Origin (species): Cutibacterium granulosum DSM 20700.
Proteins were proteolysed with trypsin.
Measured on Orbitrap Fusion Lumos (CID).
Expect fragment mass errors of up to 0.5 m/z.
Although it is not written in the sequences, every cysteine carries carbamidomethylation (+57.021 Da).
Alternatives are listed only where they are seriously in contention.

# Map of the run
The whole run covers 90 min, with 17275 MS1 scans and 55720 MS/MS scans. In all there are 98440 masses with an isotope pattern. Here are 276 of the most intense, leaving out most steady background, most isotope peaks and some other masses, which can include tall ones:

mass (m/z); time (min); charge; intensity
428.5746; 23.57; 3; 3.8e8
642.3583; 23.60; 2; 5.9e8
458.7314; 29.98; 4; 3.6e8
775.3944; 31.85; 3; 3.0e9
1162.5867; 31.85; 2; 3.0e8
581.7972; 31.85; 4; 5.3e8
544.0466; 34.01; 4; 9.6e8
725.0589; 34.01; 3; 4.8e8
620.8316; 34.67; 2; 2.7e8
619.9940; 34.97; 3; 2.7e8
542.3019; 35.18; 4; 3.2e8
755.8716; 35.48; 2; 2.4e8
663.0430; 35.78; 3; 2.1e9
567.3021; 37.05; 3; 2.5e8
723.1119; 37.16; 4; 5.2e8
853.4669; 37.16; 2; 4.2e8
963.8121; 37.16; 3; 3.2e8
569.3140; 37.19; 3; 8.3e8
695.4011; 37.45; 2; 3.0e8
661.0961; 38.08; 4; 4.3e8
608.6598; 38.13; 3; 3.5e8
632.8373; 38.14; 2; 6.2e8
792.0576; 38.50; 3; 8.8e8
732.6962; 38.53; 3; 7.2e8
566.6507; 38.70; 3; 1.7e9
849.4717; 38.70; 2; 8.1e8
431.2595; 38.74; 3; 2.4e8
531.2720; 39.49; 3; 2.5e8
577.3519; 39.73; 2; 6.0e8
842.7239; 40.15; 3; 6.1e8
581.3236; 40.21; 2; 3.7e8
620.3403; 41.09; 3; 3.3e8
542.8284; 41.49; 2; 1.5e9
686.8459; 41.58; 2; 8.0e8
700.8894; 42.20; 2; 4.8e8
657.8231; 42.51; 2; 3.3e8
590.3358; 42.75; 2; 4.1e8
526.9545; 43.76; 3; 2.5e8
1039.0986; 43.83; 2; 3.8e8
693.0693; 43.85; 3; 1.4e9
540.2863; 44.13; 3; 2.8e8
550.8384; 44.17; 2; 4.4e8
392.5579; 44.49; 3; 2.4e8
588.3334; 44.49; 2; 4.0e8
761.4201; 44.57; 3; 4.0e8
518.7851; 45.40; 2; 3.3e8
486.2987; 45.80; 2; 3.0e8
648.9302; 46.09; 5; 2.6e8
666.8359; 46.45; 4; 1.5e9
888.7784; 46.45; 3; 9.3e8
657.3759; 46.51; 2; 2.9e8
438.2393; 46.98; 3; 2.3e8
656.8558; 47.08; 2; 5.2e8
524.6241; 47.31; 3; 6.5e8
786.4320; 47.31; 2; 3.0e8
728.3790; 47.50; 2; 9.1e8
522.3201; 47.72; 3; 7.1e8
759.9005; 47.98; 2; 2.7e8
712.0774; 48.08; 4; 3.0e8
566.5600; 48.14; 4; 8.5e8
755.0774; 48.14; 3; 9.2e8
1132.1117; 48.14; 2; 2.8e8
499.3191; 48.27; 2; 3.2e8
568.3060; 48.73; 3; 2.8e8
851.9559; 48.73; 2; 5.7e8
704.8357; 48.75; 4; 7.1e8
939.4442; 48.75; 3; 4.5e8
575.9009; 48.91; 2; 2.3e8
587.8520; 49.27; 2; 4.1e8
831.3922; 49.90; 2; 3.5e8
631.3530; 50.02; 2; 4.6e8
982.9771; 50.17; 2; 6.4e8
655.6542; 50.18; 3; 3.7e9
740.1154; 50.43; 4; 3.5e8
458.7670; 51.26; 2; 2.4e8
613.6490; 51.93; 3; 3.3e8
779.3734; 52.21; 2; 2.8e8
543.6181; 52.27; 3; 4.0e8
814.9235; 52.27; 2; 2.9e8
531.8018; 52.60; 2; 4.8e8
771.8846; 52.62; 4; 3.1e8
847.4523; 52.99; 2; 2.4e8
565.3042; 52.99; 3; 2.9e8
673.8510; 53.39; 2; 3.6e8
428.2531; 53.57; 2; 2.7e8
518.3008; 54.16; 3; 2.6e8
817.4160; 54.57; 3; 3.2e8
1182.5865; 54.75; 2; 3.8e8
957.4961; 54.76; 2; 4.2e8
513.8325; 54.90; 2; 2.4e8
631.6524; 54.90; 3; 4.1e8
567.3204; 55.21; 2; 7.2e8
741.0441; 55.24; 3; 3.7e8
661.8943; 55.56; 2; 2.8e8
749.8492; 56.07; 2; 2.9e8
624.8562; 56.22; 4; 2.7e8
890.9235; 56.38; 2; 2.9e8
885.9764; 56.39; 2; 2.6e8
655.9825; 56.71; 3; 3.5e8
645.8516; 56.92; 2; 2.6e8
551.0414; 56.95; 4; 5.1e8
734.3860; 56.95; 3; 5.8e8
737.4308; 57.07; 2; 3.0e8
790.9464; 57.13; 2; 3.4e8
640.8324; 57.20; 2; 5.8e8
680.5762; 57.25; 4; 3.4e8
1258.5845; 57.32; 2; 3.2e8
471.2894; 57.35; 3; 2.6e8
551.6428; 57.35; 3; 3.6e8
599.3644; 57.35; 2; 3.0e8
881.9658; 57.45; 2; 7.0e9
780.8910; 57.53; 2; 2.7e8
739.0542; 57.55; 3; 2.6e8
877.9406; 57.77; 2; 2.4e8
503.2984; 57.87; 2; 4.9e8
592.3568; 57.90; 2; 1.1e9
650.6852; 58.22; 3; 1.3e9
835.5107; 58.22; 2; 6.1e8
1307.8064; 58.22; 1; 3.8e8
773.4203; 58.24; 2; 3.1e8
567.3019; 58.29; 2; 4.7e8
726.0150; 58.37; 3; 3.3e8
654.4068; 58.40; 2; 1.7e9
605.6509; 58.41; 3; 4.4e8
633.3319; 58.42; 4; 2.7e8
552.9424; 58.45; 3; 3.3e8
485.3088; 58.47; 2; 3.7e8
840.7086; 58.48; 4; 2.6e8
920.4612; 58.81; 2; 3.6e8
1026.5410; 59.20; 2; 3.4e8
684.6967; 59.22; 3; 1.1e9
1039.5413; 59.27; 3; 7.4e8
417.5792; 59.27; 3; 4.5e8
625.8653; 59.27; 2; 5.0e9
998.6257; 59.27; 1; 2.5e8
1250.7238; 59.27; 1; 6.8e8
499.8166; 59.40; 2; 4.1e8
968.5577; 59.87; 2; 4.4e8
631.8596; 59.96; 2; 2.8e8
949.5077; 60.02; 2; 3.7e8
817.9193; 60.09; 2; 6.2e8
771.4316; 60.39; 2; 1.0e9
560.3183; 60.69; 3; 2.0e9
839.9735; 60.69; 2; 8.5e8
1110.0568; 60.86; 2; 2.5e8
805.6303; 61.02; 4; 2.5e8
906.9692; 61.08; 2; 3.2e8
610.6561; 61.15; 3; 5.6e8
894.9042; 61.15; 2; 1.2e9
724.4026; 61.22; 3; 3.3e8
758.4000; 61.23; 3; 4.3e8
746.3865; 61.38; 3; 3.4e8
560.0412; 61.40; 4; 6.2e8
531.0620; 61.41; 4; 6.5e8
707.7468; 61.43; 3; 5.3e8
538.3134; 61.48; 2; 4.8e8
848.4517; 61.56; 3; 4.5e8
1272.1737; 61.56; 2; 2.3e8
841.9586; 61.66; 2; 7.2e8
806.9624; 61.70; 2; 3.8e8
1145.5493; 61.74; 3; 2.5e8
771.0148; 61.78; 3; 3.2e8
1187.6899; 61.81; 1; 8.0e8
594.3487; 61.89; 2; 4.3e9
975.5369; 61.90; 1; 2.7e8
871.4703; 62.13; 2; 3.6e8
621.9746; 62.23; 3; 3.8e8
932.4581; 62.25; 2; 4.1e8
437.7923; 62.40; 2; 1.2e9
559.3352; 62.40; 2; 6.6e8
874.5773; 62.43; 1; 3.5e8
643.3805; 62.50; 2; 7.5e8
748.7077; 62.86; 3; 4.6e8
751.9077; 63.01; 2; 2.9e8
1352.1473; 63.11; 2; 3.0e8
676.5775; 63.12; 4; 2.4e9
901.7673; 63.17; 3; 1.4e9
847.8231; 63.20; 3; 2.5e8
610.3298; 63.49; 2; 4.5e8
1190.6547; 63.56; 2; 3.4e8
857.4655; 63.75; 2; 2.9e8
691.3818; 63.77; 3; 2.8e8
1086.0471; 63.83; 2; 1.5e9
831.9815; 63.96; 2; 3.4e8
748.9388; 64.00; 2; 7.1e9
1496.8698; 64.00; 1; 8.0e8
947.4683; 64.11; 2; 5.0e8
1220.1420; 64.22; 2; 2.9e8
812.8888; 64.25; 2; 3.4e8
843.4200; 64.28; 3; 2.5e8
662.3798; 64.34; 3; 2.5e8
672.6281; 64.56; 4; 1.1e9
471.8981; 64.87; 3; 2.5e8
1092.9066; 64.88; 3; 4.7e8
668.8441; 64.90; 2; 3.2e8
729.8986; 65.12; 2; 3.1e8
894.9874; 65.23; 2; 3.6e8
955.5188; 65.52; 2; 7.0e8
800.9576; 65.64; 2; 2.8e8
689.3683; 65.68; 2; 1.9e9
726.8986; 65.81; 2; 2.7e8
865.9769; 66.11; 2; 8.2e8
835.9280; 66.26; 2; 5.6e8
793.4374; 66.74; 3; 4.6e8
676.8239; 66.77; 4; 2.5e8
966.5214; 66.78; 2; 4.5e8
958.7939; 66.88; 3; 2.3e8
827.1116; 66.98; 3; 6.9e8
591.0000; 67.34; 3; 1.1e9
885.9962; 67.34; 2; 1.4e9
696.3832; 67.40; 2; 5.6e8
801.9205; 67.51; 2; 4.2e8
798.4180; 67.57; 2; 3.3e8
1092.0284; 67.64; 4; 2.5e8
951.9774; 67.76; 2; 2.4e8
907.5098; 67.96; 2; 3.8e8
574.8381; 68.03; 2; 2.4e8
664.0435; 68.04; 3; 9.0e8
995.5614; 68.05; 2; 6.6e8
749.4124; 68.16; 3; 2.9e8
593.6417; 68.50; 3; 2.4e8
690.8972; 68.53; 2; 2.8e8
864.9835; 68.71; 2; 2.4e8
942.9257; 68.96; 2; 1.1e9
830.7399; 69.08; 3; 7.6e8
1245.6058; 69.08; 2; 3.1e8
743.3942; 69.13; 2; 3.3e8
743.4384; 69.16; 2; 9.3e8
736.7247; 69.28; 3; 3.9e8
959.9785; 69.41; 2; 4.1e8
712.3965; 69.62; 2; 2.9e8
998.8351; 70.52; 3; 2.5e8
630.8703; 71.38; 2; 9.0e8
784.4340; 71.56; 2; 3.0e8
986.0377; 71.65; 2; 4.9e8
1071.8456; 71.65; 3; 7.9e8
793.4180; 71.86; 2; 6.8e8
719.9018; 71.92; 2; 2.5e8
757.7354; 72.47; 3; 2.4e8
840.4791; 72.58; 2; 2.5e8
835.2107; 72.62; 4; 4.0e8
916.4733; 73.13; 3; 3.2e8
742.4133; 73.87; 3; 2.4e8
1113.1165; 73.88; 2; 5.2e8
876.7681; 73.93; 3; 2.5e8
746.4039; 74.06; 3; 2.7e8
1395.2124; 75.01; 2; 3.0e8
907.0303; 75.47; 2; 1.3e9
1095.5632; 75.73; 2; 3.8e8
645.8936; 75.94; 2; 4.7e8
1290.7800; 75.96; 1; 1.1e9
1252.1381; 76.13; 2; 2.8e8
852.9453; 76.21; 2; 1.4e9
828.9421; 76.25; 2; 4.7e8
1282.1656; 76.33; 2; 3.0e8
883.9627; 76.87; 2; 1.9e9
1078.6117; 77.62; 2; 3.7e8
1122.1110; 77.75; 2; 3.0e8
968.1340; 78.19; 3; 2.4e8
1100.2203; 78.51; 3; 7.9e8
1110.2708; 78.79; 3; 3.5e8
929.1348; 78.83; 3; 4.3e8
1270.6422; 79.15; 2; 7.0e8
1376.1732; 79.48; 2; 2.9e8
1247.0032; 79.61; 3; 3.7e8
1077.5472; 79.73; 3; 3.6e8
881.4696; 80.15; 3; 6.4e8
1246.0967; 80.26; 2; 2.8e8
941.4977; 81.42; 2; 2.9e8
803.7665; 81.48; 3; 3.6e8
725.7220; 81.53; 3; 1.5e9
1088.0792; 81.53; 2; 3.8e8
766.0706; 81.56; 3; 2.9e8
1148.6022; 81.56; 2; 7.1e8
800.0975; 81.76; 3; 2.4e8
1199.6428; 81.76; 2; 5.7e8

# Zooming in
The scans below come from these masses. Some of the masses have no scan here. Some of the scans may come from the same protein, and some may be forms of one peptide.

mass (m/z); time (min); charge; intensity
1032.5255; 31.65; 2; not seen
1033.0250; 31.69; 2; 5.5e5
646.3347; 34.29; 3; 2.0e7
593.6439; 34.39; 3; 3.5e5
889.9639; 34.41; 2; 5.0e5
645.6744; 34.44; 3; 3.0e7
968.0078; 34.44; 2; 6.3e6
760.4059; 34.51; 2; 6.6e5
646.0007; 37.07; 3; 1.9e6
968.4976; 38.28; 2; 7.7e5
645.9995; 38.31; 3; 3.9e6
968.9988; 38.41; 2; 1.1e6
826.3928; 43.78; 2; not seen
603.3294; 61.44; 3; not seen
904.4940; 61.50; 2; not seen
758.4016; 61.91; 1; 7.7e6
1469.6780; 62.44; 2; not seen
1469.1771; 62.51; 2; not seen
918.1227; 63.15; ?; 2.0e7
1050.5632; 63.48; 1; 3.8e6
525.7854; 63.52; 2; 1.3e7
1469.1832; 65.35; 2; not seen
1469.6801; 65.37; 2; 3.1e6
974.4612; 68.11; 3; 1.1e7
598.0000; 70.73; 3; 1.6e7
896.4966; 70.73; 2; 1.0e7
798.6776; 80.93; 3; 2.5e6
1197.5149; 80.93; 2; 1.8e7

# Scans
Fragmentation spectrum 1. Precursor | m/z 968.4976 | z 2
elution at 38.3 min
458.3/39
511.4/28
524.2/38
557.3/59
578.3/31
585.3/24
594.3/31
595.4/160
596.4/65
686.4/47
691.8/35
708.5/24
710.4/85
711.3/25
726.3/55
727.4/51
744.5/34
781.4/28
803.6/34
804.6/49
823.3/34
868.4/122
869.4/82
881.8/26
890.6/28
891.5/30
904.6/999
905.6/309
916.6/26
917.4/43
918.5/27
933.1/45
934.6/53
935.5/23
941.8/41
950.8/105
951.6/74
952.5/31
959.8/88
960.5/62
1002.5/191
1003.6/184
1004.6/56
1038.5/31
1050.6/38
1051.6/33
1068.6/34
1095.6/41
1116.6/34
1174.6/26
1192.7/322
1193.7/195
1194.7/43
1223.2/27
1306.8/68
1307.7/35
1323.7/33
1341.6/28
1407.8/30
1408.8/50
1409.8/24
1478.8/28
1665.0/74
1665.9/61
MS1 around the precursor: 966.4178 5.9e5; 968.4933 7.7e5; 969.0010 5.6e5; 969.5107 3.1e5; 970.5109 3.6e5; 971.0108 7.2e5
Plausible peptides:
1. GVTASLTNPGGIGTN(deam)HSVPR (confidence 99%)
Source protein: Alpha-ketoglutarate decarboxylase (kgd, A0A9X5LU15)
Fragment matches:
y(12) 1192.7
y(12) M+1 1193.7
y(5) 595.4
y(8) 868.4
precursor-H2O++ 959.8
y(6) 710.4
y(8) M+1 869.4
b(18) 1665.0
y(13) 1306.8
y(5) M+1 596.4
b(18) M+1 1665.9
b(8)-H2O 726.3
y(16)++ 804.6
y(11) 1095.6
y(4) 458.3
b(12)-H2O 1050.6
y(13) M+1 1307.7
b(12) 1068.6
b(8) 744.5
b(15)-H2O 1323.7
y(10) 1038.5
y(5)-NH3 578.3
y(14) 1407.8
b(15) 1341.6
y(18)++ 890.6
b(6)-H2O 511.4
b(16) 1478.8
y(12)-H2O 1174.6
y(6) M+1 711.3

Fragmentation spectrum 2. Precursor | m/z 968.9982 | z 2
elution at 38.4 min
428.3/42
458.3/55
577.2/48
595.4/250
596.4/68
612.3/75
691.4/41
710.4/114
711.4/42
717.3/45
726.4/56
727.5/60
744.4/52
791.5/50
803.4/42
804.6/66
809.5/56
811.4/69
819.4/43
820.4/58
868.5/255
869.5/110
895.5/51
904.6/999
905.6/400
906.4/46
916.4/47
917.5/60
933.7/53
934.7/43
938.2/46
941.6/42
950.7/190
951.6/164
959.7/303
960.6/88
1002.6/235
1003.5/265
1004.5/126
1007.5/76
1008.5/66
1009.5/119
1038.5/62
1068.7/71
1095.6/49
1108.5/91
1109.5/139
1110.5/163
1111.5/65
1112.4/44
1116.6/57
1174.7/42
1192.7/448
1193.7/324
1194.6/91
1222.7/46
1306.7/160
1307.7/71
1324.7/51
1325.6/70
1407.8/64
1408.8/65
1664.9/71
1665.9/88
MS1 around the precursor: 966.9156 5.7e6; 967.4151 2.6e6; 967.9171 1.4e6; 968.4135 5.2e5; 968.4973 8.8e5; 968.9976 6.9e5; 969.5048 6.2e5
Plausible peptides:
1. GVTASLTNPGGIGTN(deam)HSVPR picked at isotope +1 (confidence 90%)
Source protein: Alpha-ketoglutarate decarboxylase (kgd, A0A9X5LU15)
Fragment matches:
y(12) 1192.7
y(12) M+1 1193.7
precursor-H2O++ 959.7
y(8) 868.5
y(5) 595.4
y(13) 1306.7
y(6) 710.4
y(8) M+1 869.5
b(13)-NH3 1108.5
b(18) M+1 1665.9
b(7)-H2O 612.3
y(13) M+1 1307.7
b(12) 1068.7
b(18) 1664.9
y(7) 811.4
y(5) M+1 596.4
y(16)++ 804.6
y(14) M+1 1408.8
y(14) 1407.8
y(10) 1038.5
b(8)-NH3 727.5
b(8)-H2O 726.4
y(4) 458.3
b(8) 744.4
b(15)-NH3 1324.7
y(11) 1095.6
y(6) M+1 711.4
y(12)-H2O 1174.7

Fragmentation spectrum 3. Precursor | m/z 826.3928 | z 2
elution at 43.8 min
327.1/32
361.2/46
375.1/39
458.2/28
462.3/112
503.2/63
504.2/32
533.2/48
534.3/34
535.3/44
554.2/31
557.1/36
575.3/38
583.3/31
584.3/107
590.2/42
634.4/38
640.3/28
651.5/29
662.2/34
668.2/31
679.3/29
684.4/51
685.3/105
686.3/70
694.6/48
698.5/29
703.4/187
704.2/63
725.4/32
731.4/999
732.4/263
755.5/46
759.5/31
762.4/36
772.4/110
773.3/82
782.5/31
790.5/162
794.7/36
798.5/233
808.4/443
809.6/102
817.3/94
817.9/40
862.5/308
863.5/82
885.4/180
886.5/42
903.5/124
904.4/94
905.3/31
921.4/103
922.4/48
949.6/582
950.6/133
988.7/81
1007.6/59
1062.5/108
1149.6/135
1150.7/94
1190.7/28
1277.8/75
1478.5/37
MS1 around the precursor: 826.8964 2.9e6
Plausible peptides:
1. NMEQSLSMPTATSVR (confidence 99%)
Source protein: Alpha-ketoglutarate decarboxylase (kgd, A0A9X5LU15)
Fragment matches:
y(7) 731.4
y(9) 949.6
y(8) 862.5
y(7) M+1 732.4
b(6) 703.4
b(7) 790.5
y(11) 1149.6
y(9) M+1 950.6
b(8)-H2O 903.5
y(4) 462.3
b(7)-H2O 772.4
y(10) 1062.5
b(6)-H2O 685.3
b(8) 921.4
precursor-H2O++ 817.3
y(11) M+1 1150.7
y(8) M+1 863.5
b(4) 503.2
b(6) M+1 704.2
y(5) 533.2
b(8) M+1 922.4
y(3) 361.2
b(5) 590.2
b(3) 375.1
y(6) 634.4
y(11)++ 575.3
a(7) 762.4
b(11) 1190.7

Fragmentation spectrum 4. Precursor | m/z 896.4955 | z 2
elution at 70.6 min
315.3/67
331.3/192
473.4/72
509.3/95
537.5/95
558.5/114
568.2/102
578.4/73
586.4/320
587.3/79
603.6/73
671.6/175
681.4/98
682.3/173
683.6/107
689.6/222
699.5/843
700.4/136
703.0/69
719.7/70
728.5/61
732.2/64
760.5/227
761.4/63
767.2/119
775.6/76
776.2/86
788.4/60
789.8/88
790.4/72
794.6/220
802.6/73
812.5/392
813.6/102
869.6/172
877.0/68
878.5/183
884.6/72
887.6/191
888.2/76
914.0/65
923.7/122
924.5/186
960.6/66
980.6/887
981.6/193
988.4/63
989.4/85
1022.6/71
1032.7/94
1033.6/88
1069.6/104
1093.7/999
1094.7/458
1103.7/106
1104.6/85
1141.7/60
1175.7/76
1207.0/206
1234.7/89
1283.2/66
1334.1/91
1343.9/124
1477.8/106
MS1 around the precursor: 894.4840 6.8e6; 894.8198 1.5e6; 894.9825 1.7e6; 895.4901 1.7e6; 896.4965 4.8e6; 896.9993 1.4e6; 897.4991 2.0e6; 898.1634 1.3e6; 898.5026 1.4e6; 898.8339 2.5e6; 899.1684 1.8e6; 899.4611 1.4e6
Plausible peptides:
1. ISFTHILGYAMVQALK (confidence 99%)
Source protein: Alpha-ketoglutarate decarboxylase (kgd, A0A9X5LU15)
Fragment matches:
y(10) 1093.7
y(9) 980.6
b(6) 699.5
y(10) M+1 1094.7
b(7) 812.5
b(5) 586.4
y(7) 760.5
y(6) 689.6
b(7)-H2O 794.6
y(9) M+1 981.6
y(3) 331.3
precursor-H2O++ 887.6
a(6) or y(6)-H2O 671.6
b(8) 869.6
b(6) M+1 700.4
y(12) 1343.9
y(8) 923.7
b(14)++ 767.2
y(5) 558.5
b(10) 1103.7
b(7) M+1 813.6
b(6)-H2O 681.4
b(9) 1032.7
b(11) 1234.7
b(10) M+1 1104.6
b(5) M+1 587.3
y(7) M+1 761.4

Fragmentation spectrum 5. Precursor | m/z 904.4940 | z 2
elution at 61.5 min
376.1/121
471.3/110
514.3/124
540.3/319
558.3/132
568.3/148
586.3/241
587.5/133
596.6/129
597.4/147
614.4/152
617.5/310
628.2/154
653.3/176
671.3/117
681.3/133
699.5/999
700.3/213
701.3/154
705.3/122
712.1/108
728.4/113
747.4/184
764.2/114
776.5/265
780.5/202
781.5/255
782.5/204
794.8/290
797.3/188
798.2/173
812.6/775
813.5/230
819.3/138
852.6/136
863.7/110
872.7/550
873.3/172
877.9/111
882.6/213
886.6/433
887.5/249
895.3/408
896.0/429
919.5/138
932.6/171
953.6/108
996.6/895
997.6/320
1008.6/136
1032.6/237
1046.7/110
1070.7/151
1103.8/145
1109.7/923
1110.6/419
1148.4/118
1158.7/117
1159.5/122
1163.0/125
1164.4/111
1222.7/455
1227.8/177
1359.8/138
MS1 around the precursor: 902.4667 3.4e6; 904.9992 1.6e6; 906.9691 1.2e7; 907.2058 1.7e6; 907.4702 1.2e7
Relative to scan 4, the neutral mass is about 16.00 Da heavier. Shared peaks include that scan's b(5), b(6), b(7), b(9) and b(10). Shifted by that mass: scan 4's y(6) to 705.3, y(7) to 776.5, y(9) to 996.6, y(10) to 1109.7, y(12) to 1359.8.
Plausible peptides:
1. ISFTHILGYAM(ox)VQALK (confidence 90%)
Source protein: Alpha-ketoglutarate decarboxylase (kgd, A0A9X5LU15)
Fragment matches:
b(6) 699.5
y(10) 1109.7
y(9) 996.6
b(7) 812.6
y(11) 1222.7
y(10) M+1 1110.6
precursor-H2O++ 895.3
y(9) M+1 997.6
y(5)-H2O 540.3
y(7) 776.5
b(5) 586.3
b(9) 1032.6
b(7) M+1 813.5
b(6) M+1 700.3
b(5)-H2O 568.3
b(10) 1103.8
y(12) 1359.8
y(5) or a(5) 558.3
y(6) 705.3

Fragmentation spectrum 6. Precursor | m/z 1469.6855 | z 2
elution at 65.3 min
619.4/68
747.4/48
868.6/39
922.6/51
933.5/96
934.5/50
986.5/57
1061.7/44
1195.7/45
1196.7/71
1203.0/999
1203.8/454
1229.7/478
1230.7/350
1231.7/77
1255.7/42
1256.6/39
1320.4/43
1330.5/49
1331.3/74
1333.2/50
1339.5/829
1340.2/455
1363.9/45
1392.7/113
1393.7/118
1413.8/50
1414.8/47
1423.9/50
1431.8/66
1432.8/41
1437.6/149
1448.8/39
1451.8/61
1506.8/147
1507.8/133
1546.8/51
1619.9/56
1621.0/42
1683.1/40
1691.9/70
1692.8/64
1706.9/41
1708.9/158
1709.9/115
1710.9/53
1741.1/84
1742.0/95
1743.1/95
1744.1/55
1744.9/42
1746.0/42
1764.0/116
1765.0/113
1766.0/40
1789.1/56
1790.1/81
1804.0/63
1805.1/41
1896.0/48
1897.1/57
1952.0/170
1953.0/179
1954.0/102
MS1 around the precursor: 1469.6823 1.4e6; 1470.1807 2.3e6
Plausible peptides:
1. LM(ox)PGQGCILGMGSINYPAQWQGGSDQR picked at isotope +1 (confidence 75%)
2. LM(ox)PGQGCILGMGSIN(deam)YPAQWQGGSDQR (confidence 15%)
Source protein: Alpha-ketoglutarate decarboxylase (kgd, A0A9X5LU15)
Fragment matches (best match):
y(25)++ 1339.5
y(11) 1229.7
y(11) M+1 1230.7
y(18) M+1 1953.0
y(18) 1952.0
b(16) 1708.9
y(13) 1506.8
y(13) M+1 1507.8
y(12) M+1 1393.7
y(16) 1764.0
b(16) M+1 1709.9
y(12) 1392.7
y(16) M+1 1765.0
y(8) 933.5
b(12) 1231.7
b(16)-NH3 1691.9
y(6) 619.4
b(14) 1431.8
b(16)-NH3 M+1 1692.8
b(9) 986.5
y(14) 1619.9
b(14)-H2O 1413.8
y(8) M+1 934.5
y(7) 747.4
y(9) 1061.7
y(14) M+1 1621.0
y(15) 1706.9
b(14) M+1 1432.8

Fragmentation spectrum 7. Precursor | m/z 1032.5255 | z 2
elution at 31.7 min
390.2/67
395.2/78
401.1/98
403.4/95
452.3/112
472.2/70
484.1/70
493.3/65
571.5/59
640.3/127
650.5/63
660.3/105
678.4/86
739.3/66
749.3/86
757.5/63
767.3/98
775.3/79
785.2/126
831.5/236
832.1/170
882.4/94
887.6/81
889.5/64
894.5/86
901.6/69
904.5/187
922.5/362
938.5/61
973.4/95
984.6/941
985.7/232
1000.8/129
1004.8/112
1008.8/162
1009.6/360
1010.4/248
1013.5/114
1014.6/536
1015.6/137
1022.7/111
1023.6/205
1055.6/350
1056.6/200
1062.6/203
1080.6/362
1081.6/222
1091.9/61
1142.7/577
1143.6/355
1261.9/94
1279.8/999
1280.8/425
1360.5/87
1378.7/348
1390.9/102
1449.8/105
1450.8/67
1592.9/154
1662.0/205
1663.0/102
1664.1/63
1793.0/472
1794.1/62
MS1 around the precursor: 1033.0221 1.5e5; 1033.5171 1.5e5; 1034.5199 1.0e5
Plausible peptides:
1. TSLTPDAVHSAPSQTVAEPR (confidence 99%)
Source protein: Alpha-ketoglutarate decarboxylase (kgd, A0A9X5LU15)
Fragment matches:
y(12) 1279.8
y(9) 984.6
y(11) 1142.7
b(18) 1793.0
y(12) M+1 1280.8
b(9) 922.5
b(11) 1080.6
b(10) 1009.6
y(11) M+1 1143.6
y(10) 1055.6
y(13) 1378.7
b(10) M+1 1010.4
y(16)++ 831.5
y(9) M+1 985.7
b(11) M+1 1081.6
precursor-H2O++ 1023.6
y(16) 1662.0
b(11)-H2O 1062.6
y(10) M+1 1056.6
b(9)-H2O 904.5
b(16) 1592.9
y(12)++ 640.3
y(14) 1449.8
y(16) M+1 1663.0
b(8)-H2O 767.3
b(4) 403.4
a(9) 894.5
y(8) 887.6
y(14) M+1 1450.8
a(8) 757.5
b(18) M+1 1794.1
y(18)++ 938.5
y(5) 571.5

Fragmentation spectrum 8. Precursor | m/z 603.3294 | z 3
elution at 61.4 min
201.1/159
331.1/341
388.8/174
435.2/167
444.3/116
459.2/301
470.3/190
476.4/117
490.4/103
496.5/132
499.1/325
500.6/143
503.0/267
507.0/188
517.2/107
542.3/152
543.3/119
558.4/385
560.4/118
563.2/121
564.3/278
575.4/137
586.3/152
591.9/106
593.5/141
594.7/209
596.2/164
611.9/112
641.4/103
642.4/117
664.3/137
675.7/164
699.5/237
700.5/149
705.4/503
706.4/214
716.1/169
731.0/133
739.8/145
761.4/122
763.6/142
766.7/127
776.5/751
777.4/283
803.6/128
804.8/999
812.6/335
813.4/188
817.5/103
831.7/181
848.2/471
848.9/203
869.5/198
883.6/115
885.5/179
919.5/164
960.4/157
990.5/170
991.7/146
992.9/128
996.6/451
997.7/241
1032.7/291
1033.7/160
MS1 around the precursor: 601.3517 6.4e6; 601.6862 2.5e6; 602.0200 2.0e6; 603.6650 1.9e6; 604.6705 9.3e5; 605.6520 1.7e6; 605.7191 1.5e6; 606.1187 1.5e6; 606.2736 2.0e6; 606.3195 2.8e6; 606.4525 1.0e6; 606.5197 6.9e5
Same neutral mass as scan 5, at another charge and at about the same time. Recurring here: that scan's b(5), b(6), b(7), b(9), y(6), y(7) and y(9).
Plausible peptides:
1. ISFTHILGYAM(ox)VQALK (confidence 99%)
Source protein: Alpha-ketoglutarate decarboxylase (kgd, A0A9X5LU15)
Fragment matches:
y(14)++ 804.8
y(7) 776.5
y(6) 705.4
y(15)++ 848.2
y(9) 996.6
y(5) 558.4
y(3) 331.1
b(7) 812.6
y(9)++ 499.1
y(4) 459.2
b(9) 1032.7
y(7) M+1 777.4
y(9) M+1 997.7
b(6) 699.5
y(6) M+1 706.4
b(8) 869.5
y(8)++ 470.3
b(7) M+1 813.4
b(15)++ 831.7
y(7)++ 388.8
b(8)++ 435.2
b(12)++ 675.7
b(9) M+1 1033.7
b(2) 201.1
b(5) 586.3
b(13)++ 739.8
y(11)++ 611.9

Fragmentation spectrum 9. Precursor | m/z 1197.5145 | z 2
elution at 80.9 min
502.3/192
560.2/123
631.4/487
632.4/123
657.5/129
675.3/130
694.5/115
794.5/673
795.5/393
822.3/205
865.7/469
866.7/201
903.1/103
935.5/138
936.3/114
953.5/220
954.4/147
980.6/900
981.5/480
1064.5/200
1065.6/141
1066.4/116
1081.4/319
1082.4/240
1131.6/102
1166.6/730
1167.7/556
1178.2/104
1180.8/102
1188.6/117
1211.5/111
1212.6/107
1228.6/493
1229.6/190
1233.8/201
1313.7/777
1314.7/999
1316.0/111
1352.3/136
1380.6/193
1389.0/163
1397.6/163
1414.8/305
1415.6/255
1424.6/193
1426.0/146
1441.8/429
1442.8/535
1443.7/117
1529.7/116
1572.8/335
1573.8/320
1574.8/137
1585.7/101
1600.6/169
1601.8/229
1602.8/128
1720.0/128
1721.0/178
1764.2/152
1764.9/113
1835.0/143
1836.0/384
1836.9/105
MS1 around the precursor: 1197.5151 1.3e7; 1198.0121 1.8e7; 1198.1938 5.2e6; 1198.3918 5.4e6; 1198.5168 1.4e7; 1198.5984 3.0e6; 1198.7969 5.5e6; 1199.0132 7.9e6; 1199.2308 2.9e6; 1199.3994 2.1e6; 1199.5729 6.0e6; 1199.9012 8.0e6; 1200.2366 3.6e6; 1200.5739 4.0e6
Plausible peptides:
1. DAQNMDFMQFWDAYEDIVR (confidence 99%)
Source protein: Alpha-ketoglutarate decarboxylase (kgd, A0A9X5LU15)
Fragment matches:
y(8) 980.6
y(10) 1313.7
y(9) 1166.6
y(6) 794.5
y(9) M+1 1167.7
b(10) 1228.6
y(5) 631.4
y(8) M+1 981.5
y(7) 865.7
y(11) 1441.8
y(6) M+1 795.5
y(12) 1572.8
y(12) M+1 1573.8
b(9) 1081.4
b(9) M+1 1082.4
b(8) 953.5
b(7) 822.3
y(7) M+1 866.7
b(9)-NH3 1064.5
y(4) 502.3
b(10) M+1 1229.6
b(13) 1600.6
b(11)-NH3 1397.6
b(8) M+1 954.4
y(14) 1835.0
b(9)-NH3 M+1 1065.6
b(8)-H2O 935.5
b(6) 675.3
y(10)++ 657.5
y(13) 1720.0
y(5) M+1 632.4
b(5) 560.2
precursor-H2O++ 1188.6
b(12) 1529.7
b(10)-NH3 1211.5
b(10)-NH3 M+1 1212.6

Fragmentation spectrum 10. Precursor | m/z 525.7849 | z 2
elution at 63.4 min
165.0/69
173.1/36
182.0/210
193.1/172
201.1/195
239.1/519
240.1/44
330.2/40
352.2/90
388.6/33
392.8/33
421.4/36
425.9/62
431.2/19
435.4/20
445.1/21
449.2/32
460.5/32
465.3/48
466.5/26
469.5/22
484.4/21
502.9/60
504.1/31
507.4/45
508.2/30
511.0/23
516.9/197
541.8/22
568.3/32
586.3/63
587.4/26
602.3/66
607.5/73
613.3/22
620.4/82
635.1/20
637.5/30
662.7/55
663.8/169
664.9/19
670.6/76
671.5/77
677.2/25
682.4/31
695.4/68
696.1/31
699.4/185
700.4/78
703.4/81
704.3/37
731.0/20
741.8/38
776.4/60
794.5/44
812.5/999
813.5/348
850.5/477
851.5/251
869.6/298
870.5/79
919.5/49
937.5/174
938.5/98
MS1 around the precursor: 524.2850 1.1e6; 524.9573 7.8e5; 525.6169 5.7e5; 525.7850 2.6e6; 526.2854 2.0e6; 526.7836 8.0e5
Relative to scan 4, this peptide measures about 741.42 Da lighter. Shared peaks include that scan's b(5), b(6), b(7) and b(8). Moved by the same mass: scan 4's y(8) to 182.0 (y(1) here), y(9) to 239.1 (y(2) here), y(10) to 352.2 (y(3) here), y(12) to 602.3 (y(5) here).
Plausible peptides:
1. ISFTHILGY (confidence 99%)
Source protein: Alpha-ketoglutarate decarboxylase (kgd, A0A9X5LU15)
Fragment matches:
b(7) 812.5
y(2) 239.1
y(7) 850.5
b(7) M+1 813.5
b(8) 869.6
y(1) 182.0
precursor-H2O++ 516.9
b(2) 201.1
b(6) 699.4
y(8) 937.5
y(8) M+1 938.5
y(3) 352.2
y(6) 703.4
b(8) M+1 870.5
b(6) M+1 700.4
y(5) 602.3
b(5) 586.3
y(8)-H2O 919.5
y(4) 465.3
b(7)-H2O 794.5
b(3)-H2O 330.2
y(6) M+1 704.3
a(2) 173.1
b(4) 449.2
b(5)-H2O 568.3
b(5) M+1 587.4
b(4)-H2O 431.2

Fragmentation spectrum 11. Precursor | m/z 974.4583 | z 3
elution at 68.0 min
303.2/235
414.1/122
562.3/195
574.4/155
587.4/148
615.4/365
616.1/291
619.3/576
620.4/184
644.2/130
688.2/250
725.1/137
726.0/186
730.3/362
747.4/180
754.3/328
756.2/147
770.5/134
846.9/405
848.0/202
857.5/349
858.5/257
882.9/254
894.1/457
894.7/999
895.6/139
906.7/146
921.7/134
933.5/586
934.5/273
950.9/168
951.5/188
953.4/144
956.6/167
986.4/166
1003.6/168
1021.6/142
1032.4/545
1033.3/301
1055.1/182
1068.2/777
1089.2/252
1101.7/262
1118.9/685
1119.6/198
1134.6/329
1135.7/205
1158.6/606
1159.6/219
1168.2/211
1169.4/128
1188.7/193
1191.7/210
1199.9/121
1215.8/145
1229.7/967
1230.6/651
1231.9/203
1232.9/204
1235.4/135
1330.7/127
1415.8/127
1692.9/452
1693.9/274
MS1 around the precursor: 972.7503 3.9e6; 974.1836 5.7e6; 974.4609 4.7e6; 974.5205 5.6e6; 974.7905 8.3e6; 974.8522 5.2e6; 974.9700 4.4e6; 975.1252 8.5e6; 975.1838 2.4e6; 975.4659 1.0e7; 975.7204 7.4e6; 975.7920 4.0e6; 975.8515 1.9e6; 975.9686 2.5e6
Plausible peptides:
1. LMPGQGCILGMGSINYPAQWQGGSDQR (confidence 90%)
Source protein: Alpha-ketoglutarate decarboxylase (kgd, A0A9X5LU15)
Fragment matches:
y(11) 1229.7
y(11) M+1 1230.6
b(11) 1158.6
y(8) 933.5
y(6) 619.3
b(16) 1692.9
b(16)++ 846.9
y(11)++ 615.4
b(8) 857.5
y(13)++ 754.3
b(16) M+1 1693.9
y(8) M+1 934.5
y(16)++ 882.9
y(2) 303.2
b(11) M+1 1159.6
y(5) 562.3
y(6) M+1 620.4
y(7) 747.4
b(12) 1215.8
b(9)-NH3 953.4
b(14) 1415.8

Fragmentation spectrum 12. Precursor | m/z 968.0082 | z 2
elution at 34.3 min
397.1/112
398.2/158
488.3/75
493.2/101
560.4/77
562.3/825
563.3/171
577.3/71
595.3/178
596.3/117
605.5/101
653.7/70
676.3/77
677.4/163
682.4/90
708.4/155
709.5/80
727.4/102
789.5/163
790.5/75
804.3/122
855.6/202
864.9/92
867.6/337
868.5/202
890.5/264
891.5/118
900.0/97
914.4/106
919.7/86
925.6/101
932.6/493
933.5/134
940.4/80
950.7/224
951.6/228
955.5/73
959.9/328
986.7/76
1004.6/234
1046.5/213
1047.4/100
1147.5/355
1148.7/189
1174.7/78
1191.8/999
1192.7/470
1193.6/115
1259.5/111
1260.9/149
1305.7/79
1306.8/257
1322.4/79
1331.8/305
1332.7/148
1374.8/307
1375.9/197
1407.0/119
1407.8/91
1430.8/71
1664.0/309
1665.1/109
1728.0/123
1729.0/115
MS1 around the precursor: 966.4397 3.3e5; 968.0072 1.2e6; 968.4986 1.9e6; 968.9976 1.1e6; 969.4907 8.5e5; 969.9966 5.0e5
Plausible peptides:
1. GVTASLTNPGGIGTNHSVPR (confidence 90%)
Source protein: Alpha-ketoglutarate decarboxylase (kgd, A0A9X5LU15)
Fragment matches:
y(12) 1191.8
y(12) M+1 1192.7
y(8) 867.6
b(18) 1664.0
y(8) M+1 868.5
y(5) 595.3
b(5)-H2O 398.2
y(16)++ 804.3
y(14) 1407.0
b(18) M+1 1665.1
b(8)-NH3 727.4
y(13) 1305.7
y(12)-NH3 1174.7
b(11) 955.5
y(5)-H2O 577.3
y(13)++ 653.7

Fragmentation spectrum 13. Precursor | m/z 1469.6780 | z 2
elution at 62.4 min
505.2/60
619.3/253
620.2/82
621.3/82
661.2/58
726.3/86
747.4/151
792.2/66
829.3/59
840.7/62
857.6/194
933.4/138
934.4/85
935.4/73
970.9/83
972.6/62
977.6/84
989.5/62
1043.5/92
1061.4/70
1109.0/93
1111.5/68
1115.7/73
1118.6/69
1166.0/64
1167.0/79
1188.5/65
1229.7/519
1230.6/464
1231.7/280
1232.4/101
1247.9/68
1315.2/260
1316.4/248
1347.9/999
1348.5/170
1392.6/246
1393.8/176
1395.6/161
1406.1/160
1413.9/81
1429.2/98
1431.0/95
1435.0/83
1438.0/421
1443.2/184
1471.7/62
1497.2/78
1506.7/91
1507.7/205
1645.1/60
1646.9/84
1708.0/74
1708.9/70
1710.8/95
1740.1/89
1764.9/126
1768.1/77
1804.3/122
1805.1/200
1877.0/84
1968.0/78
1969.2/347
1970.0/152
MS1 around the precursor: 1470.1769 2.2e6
Against scan 11, this peptide measures about 16.99 Da heavier. The peaks in common include that scan's b(8), y(6), y(7), y(8) and y(11).
Plausible peptides:
1. LMPGQGCILGM(ox)GSIN(deam)YPAQWQGGSDQR (confidence 55%)
2. LMPGQGCILGM(ox)GSINYPAQWQGGSDQR picked at isotope +1 (confidence 25%)
3. LMPGQGCILGM(ox)GSINYPAQ(deam)WQGGSDQR (confidence 10%)
Source protein: Alpha-ketoglutarate decarboxylase (kgd, A0A9X5LU15)
Fragment matches (best match):
y(25)++ 1347.9
y(11) 1229.7
y(11) M+1 1230.6
y(18) 1969.2
y(6) 619.3
y(12) 1392.6
y(13) 1507.7
b(8) 857.6
y(7) 747.4
y(8) 933.4
y(16) 1764.9
y(9)-H2O 1043.5
b(7)-H2O 726.3
y(8) M+1 934.4
y(6) M+1 620.2
y(15) 1708.0
y(10)-NH3 1115.7
y(9) 1061.4
y(15) M+1 1708.9
b(8)-NH3 840.7
y(4) 505.2
a(8) 829.3

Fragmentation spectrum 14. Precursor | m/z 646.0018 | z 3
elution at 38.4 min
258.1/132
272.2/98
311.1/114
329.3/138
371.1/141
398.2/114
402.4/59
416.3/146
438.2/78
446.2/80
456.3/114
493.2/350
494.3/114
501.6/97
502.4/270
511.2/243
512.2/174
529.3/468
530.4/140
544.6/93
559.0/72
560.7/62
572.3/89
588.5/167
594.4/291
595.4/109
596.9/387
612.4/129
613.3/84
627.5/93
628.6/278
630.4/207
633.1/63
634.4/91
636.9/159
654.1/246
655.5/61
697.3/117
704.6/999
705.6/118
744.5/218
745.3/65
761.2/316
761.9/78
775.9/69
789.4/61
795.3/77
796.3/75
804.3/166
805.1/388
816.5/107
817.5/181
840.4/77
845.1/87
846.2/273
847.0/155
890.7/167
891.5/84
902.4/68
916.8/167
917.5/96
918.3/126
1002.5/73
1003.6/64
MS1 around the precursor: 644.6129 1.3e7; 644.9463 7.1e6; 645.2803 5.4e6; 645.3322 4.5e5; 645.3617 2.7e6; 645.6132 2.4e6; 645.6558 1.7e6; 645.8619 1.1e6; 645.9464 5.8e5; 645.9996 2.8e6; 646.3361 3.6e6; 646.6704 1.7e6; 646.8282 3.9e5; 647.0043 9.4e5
Same neutral mass as scan 1, in a different charge state and at about the same time. The peaks in common include scan 1's b(8), y(5) and y(18)++.
Plausible peptides:
1. GVTASLTNPGGIGTN(deam)HSVPR (confidence 85%)
2. other (confidence 15%)
Source protein: Alpha-ketoglutarate decarboxylase (kgd, A0A9X5LU15)
Fragment matches:
y(14)++ 704.6
b(6) 529.3
y(12)++ 596.9
y(15)++ 761.2
y(13)++ 654.1
b(8) 744.5
b(7) 630.4
y(18)++ 890.7
b(5) 416.3
y(3) 371.1
b(6) M+1 530.4
b(4) 329.3
b(3) 258.1
b(7)-H2O 612.4
y(5) 595.4
y(2) 272.2
b(8) M+1 745.3
y(17)+++ 560.7

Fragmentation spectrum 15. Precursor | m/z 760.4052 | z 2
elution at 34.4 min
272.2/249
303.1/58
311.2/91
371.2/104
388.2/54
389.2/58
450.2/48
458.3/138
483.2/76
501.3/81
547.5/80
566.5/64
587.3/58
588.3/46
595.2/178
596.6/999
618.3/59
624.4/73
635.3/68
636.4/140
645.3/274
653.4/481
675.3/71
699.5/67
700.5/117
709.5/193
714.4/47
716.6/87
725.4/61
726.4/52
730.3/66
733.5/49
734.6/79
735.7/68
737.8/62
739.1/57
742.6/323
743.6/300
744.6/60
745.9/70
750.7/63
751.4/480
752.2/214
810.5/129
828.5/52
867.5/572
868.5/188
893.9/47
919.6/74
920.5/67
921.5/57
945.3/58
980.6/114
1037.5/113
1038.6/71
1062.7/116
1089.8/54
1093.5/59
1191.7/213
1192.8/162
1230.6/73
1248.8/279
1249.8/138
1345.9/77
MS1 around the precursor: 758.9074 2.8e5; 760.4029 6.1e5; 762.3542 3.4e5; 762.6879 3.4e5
Compared with scan 12, the neutral mass is about 415.21 Da lighter. Shared peaks include scan 12's y(5), y(8) and y(12). Moved by the same mass, divided by the ion's charge: scan 12's b(18) to 1248.8 (b(13) here), y(16)++ to 596.6 (y(12)++ here).
Plausible peptides:
1. LTNPGGIGTNHSVPR (confidence 99%)
Source protein: Alpha-ketoglutarate decarboxylase (kgd, A0A9X5LU15)
Fragment matches:
y(12)++ 596.6
y(8) 867.5
b(7) 653.4
precursor-H2O++ 751.4
b(13) 1248.8
y(2) 272.2
y(12) 1191.7
y(6) 709.5
y(8) M+1 868.5
y(5) 595.2
y(12) M+1 1192.8
b(7)-NH3 636.4
y(4) 458.3
b(13) M+1 1249.8
y(7) 810.5
b(11) 1062.7
y(9) 980.6
y(10) 1037.5
y(3) 371.2
b(3)-H2O 311.2
b(14) 1345.9
b(5) 483.2
b(13)-H2O 1230.6
y(10) M+1 1038.6
b(7)-H2O 635.3

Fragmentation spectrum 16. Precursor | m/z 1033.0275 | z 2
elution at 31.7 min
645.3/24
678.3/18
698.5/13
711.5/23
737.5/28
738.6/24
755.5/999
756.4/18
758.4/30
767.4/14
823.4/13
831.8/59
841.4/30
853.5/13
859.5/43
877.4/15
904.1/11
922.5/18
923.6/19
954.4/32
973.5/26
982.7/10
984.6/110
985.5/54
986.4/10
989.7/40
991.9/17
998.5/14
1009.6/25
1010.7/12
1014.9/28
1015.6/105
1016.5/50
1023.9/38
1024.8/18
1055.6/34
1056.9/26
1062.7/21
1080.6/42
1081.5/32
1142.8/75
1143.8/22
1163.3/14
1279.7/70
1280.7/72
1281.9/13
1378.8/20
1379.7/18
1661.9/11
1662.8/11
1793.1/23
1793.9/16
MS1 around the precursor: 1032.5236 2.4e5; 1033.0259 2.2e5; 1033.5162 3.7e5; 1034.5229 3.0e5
Plausible peptides:
1. TSLTPDAVHSAPSQTVAEPR picked at isotope +1 (confidence 90%)
Source protein: Alpha-ketoglutarate decarboxylase (kgd, A0A9X5LU15)
Fragment matches:
y(9) 984.6
y(12) 1279.7
y(16)++ 831.8
y(9) M+1 985.5
b(11) 1080.6
y(10) 1055.6
b(11) M+1 1081.5
b(10) 1009.6
b(18) 1793.1
b(11)-H2O 1062.7
b(9) 922.5
b(18) M+1 1793.9
b(8)-H2O 767.4
b(10) M+1 1010.7

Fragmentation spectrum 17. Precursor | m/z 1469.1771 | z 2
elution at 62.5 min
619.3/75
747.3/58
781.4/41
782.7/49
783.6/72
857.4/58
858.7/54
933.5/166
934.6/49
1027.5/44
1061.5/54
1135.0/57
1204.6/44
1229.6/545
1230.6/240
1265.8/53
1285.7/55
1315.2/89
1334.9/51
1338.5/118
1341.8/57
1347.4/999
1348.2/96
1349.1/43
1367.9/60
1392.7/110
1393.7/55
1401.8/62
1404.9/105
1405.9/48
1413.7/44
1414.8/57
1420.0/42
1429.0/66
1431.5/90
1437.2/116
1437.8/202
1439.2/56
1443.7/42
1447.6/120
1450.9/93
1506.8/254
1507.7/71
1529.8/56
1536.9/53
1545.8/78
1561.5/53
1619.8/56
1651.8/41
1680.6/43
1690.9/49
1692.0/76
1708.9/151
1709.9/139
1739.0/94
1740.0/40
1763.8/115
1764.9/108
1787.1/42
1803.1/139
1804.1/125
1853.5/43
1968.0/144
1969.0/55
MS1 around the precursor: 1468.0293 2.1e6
Against scan 11, the neutral mass is about 15.99 Da heavier. Shared peaks include scan 11's b(8), y(6), y(7), y(8) and y(11). Moved by the same mass: that scan's b(16) to 1708.9.
Plausible peptides:
1. LMPGQGCILGM(ox)GSINYPAQWQGGSDQR (confidence 99%)
Source protein: Alpha-ketoglutarate decarboxylase (kgd, A0A9X5LU15)
Fragment matches:
y(25)++ 1347.4
y(11) 1229.6
y(13) 1506.8
y(11) M+1 1230.6
y(8) 933.5
b(16) 1708.9
y(18) 1968.0
b(16) M+1 1709.9
y(16) 1763.8
y(12) 1392.7
y(16) M+1 1764.9
b(15) 1545.8
y(6) 619.3
y(13) M+1 1507.7
b(8) 857.4
y(7) 747.3
b(14)-NH3 1414.8
y(14) 1619.8
y(18) M+1 1969.0
y(12) M+1 1393.7
y(9) 1061.5
b(16)-H2O 1690.9
y(8) M+1 934.6
b(14)-H2O 1413.7
b(10) 1027.5

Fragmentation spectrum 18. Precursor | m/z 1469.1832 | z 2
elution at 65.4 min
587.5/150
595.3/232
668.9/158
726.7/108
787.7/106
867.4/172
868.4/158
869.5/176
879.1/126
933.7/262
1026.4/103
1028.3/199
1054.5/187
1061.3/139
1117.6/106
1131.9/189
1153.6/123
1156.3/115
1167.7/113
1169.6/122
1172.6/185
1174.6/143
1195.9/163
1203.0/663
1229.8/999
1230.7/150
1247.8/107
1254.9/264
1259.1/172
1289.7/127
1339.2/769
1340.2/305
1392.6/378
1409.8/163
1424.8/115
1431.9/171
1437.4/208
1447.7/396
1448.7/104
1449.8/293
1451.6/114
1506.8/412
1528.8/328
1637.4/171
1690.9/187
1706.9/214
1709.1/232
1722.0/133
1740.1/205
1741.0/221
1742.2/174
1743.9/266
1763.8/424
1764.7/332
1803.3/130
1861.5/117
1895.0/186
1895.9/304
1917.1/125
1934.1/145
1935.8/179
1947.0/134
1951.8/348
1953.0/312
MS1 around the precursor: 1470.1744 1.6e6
Same precursor as scan 17, but 3 min later. A modification may sit on another residue here, which would move the fragments between the two sites. Recurring here: that scan's b(16), y(8), y(11), y(12), y(13) and y(16).
Plausible peptides:
1. LM(ox)PGQGCILGMGSINYPAQWQGGSDQR (confidence 90%)
Source protein: Alpha-ketoglutarate decarboxylase (kgd, A0A9X5LU15)
Fragment matches:
y(11) 1229.8
y(25)++ 1339.2
y(16) 1763.8
y(13) 1506.8
y(12) 1392.6
y(18) 1951.8
y(16) M+1 1764.7
b(15)-NH3 1528.8
y(18) M+1 1953.0
y(8) 933.7
b(16) 1709.1
y(15) 1706.9
b(16)-H2O 1690.9
y(17) 1895.0
b(14) 1431.9
y(11) M+1 1230.7
b(11) 1174.6
y(21)++ 1169.6
b(10)-NH3 1026.4

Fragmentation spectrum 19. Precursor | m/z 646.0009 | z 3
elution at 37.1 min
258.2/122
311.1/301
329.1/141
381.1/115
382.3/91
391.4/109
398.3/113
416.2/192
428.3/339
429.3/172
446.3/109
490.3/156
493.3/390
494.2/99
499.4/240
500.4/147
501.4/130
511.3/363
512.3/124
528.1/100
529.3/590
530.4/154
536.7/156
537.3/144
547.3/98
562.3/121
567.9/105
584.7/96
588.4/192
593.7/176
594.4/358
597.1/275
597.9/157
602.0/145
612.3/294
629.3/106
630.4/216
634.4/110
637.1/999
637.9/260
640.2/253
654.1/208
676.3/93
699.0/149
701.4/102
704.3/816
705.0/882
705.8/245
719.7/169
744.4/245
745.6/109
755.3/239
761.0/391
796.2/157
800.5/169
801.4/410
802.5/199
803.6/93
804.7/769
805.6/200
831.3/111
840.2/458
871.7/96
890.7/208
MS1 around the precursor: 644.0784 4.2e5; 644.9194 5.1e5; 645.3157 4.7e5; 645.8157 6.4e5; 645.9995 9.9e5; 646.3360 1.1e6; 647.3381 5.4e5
Same neutral mass as scan 1, at another charge. The peaks in common include that scan's b(8), y(16)++ and y(18)++.
Plausible peptides:
1. GVTASLTNPGGIGTN(deam)HSVPR (confidence 60%)
2. GVTASLTN(deam)PGGIGTNHSVPR (confidence 15%)
3. other (confidence 25%)
Source protein: Alpha-ketoglutarate decarboxylase (kgd, A0A9X5LU15), if the peptide is right
Fragment matches (best match):
y(14)++ 704.3
y(16)++ 804.7
b(6) 529.3
y(17)++ 840.2
y(15)++ 761.0
y(18)+++ 594.4
b(4)-H2O 311.1
b(7)-H2O 612.3
y(12)++ 597.1
precursor-H2O+++ 640.2
b(8) 744.4
b(7) 630.4
y(13)++ 654.1
y(18)++ 890.7
b(5) 416.2
b(6) M+1 530.4
b(4) 329.1
b(3) 258.2
b(5)-H2O or y(12)+++ 398.3
b(8) M+1 745.6

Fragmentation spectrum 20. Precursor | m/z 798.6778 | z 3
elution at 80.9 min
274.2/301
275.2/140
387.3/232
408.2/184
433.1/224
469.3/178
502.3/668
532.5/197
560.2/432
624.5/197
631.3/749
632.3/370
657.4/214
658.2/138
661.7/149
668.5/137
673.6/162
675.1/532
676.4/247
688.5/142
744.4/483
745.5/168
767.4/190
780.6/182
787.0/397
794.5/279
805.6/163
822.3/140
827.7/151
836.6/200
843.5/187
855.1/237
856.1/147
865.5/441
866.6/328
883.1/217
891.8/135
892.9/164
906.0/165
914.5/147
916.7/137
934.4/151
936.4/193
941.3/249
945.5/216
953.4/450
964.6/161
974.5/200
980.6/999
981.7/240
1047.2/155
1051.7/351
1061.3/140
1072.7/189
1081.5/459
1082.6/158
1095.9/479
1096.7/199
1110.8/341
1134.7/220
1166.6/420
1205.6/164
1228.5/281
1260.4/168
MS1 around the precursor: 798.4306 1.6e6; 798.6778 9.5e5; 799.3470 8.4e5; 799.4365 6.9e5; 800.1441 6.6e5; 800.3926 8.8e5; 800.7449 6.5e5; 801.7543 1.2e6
Same neutral mass as scan 9, in a different charge state and at about the same time. Recurring here: that scan's b(10), y(4), y(5), y(6), y(7), y(8), y(9) and y(10)++.
Plausible peptides:
1. DAQNMDFMQFWDAYEDIVR (confidence 99%)
Source protein: Alpha-ketoglutarate decarboxylase (kgd, A0A9X5LU15)
Fragment matches:
y(8) 980.6
y(5) 631.3
y(4) 502.3
b(6) 675.1
b(9) 1081.5
b(8) 953.4
y(7) 865.5
b(5) 560.2
y(9) 1166.6
y(12)++ 787.0
y(5) M+1 632.3
b(18)++ 1110.8
y(2) 274.2
b(10) 1228.5
y(6) 794.5
y(8) M+1 981.7
y(3) 387.3
y(10)++ 657.4
y(15)-H2O++ 974.5
b(9)-H2O++ 532.5
b(8)-NH3 936.4
b(9) M+1 1082.6
b(17)++ 1061.3
b(7) 822.3

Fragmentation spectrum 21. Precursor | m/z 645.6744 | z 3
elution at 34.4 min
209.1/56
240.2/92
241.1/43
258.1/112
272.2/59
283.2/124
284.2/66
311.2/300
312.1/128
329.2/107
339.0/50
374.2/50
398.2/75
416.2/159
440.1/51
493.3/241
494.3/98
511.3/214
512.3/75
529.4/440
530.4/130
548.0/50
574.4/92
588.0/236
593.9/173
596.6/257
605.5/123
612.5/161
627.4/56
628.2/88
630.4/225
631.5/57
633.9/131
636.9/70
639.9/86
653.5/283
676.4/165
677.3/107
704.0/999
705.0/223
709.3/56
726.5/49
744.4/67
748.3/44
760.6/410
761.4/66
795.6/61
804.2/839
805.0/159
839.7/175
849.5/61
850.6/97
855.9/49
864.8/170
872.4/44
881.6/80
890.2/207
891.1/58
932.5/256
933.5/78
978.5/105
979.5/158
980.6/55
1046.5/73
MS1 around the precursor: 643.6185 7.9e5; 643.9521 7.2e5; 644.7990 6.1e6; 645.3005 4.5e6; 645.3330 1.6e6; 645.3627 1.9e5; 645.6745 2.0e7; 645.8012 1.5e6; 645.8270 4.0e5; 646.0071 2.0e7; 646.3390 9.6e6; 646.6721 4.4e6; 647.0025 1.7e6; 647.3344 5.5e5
Compared with scan 1, this peptide measures about 0.98 Da lighter. Recurring here: that scan's b(8), y(16)++ and y(18)++.
Plausible peptides:
1. GVTASLTNPGGIGTNHSVPR (confidence 99%)
Source protein: Alpha-ketoglutarate decarboxylase (kgd, A0A9X5LU15)
Fragment matches:
y(14)++ 704.0
y(16)++ 804.2
b(6) 529.4
y(15)++ 760.6
b(4)-H2O 311.2
y(13)++ 653.5
y(12)++ 596.6
b(7) 630.4
b(6)-H2O 511.3
y(18)++ 890.2
y(17)++ 839.7
y(18)+++ 593.9
b(5) 416.2
b(6) M+1 530.4
b(3) 258.1
b(4) 329.2
b(3)-H2O 240.2
precursor-H2O+++ 639.9
b(6)-H2O M+1 512.3
b(8) 744.4
y(8)-H2O 849.5
y(2) 272.2
b(7) M+1 631.5
y(6) 709.3
y(11)++ 548.0
b(8)-H2O 726.5

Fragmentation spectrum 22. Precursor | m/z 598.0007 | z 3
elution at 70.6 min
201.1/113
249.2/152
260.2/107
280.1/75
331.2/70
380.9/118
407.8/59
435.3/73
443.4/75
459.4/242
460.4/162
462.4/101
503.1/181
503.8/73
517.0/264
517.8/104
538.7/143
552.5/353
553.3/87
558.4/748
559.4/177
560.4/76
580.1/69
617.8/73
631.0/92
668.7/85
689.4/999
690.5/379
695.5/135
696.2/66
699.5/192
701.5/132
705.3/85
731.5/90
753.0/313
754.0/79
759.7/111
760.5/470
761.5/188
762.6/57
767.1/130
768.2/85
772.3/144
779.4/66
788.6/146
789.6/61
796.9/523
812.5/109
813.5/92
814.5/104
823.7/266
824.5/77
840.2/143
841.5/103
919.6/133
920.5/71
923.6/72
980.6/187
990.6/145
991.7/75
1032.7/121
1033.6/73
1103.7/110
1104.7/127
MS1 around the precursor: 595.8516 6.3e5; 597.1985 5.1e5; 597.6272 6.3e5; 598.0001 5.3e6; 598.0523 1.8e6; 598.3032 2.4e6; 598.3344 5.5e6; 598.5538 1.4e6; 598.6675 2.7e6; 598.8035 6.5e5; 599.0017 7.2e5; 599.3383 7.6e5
The same neutral mass as scan 4, at another charge and at about the same time. Shared peaks include that scan's b(10), b(14)++, y(3), y(5), y(6), y(7), y(8) and y(9).
Plausible peptides:
1. ISFTHILGYAMVQALK (confidence 99%)
Source protein: Alpha-ketoglutarate decarboxylase (kgd, A0A9X5LU15)
Fragment matches:
y(6) 689.4
y(5) 558.4
y(14)++ 796.9
y(7) 760.5
y(6) M+1 690.5
b(10)++ 552.5
b(15)++ 823.7
b(9)++ 517.0
y(4) 459.4
b(6) 699.5
y(7) M+1 761.5
y(9) 980.6
y(5) M+1 559.4
y(15)++ 840.2
b(14)++ 767.1
b(9) 1032.7
y(7)++ 380.9
b(2) 201.1
b(10) 1103.7
b(7) 812.5
y(2) 260.2
b(15)-H2O++ 814.5
y(8)++ 462.4
b(13)++ 731.5
b(11)++ 617.8
b(9) M+1 1033.6
b(8)++ 435.3
y(8) 923.6
y(3) 331.2

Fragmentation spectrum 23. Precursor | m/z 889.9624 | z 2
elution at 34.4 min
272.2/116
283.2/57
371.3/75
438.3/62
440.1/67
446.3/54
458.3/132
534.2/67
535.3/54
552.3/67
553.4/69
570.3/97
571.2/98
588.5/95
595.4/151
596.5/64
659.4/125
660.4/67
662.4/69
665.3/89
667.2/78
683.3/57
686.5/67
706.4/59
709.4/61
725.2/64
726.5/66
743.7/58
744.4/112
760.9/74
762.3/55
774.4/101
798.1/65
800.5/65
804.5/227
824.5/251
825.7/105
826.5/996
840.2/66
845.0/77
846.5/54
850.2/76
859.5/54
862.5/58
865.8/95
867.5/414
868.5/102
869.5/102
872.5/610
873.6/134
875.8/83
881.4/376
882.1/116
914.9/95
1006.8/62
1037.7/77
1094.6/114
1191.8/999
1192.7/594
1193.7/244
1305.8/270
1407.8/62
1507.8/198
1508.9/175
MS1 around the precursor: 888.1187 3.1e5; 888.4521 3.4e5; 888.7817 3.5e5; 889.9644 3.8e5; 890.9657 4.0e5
Relative to scan 21, this peptide measures about 156.09 Da lighter. The two peak together, so the shorter may have broken off the longer in the ion source. Shared peaks include that scan's y(2) and y(6). Shifted by that mass: scan 21's b(8) to 588.5 (b(6) here).
Plausible peptides:
1. TASLTNPGGIGTNHSVPR (confidence 99%)
Source protein: Alpha-ketoglutarate decarboxylase (kgd, A0A9X5LU15)
Fragment matches:
y(12) 1191.8
y(12) M+1 1192.7
y(8) 867.5
precursor-H2O++ 881.4
y(13) 1305.8
b(16) 1507.8
b(16) M+1 1508.9
y(5) 595.4
y(4) 458.3
y(2) 272.2
y(11) 1094.6
y(8) M+1 868.5
b(6)-NH3 571.2
b(6)-H2O 570.3
b(6) 588.5
y(10) 1037.7
y(3) 371.3
y(6) 709.4
a(5) 446.3

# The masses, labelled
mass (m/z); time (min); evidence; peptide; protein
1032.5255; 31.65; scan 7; TSLTPDAVHSAPSQTVAEPR; kgd
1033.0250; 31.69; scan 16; TSLTPDAVHSAPSQTVAEPR picked at isotope +1; kgd
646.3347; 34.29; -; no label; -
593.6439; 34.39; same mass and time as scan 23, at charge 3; TASLTNPGGIGTNHSVPR; kgd
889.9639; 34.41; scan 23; TASLTNPGGIGTNHSVPR; kgd
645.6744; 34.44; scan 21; GVTASLTNPGGIGTNHSVPR; kgd
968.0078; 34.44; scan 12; GVTASLTNPGGIGTNHSVPR; kgd
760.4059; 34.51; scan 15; LTNPGGIGTNHSVPR; kgd
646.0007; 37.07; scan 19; GVTASLTNPGGIGTN(deam)HSVPR (uncertain); kgd, if the peptide is right
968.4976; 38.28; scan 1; GVTASLTNPGGIGTN(deam)HSVPR; kgd
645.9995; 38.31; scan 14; GVTASLTNPGGIGTN(deam)HSVPR; kgd
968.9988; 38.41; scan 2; GVTASLTNPGGIGTN(deam)HSVPR picked at isotope +1; kgd
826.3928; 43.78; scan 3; NMEQSLSMPTATSVR; kgd
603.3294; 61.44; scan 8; ISFTHILGYAM(ox)VQALK; kgd
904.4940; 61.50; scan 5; ISFTHILGYAM(ox)VQALK; kgd
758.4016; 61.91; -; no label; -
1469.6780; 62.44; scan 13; LMPGQGCILGM(ox)GSIN(deam)YPAQWQGGSDQR (uncertain); kgd
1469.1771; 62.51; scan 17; LMPGQGCILGM(ox)GSINYPAQWQGGSDQR; kgd
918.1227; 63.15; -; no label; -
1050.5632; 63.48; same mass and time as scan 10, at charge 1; ISFTHILGY; kgd
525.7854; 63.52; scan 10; ISFTHILGY; kgd
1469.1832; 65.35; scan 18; LM(ox)PGQGCILGMGSINYPAQWQGGSDQR; kgd
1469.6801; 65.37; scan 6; LM(ox)PGQGCILGMGSINYPAQWQGGSDQR picked at isotope +1 (uncertain); kgd
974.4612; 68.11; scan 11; LMPGQGCILGMGSINYPAQWQGGSDQR; kgd
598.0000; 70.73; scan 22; ISFTHILGYAMVQALK; kgd
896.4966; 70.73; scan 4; ISFTHILGYAMVQALK; kgd
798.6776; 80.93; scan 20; DAQNMDFMQFWDAYEDIVR; kgd
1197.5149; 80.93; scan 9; DAQNMDFMQFWDAYEDIVR; kgd

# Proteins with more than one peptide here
- Scans 1, 2, 3, 4, 5, 6, 7, 8, 9, 10, 11, 12, 13, 14, 15, 16, 17, 18, 20, 21, 22 and 23: 9 peptides of Alpha-ketoglutarate decarboxylase (kgd, A0A9X5LU15). These scans cover residues 119-138, 152-166, 192-207, 255-273 and 287-333 of its 1259 residues. Scan 19 may belong here too.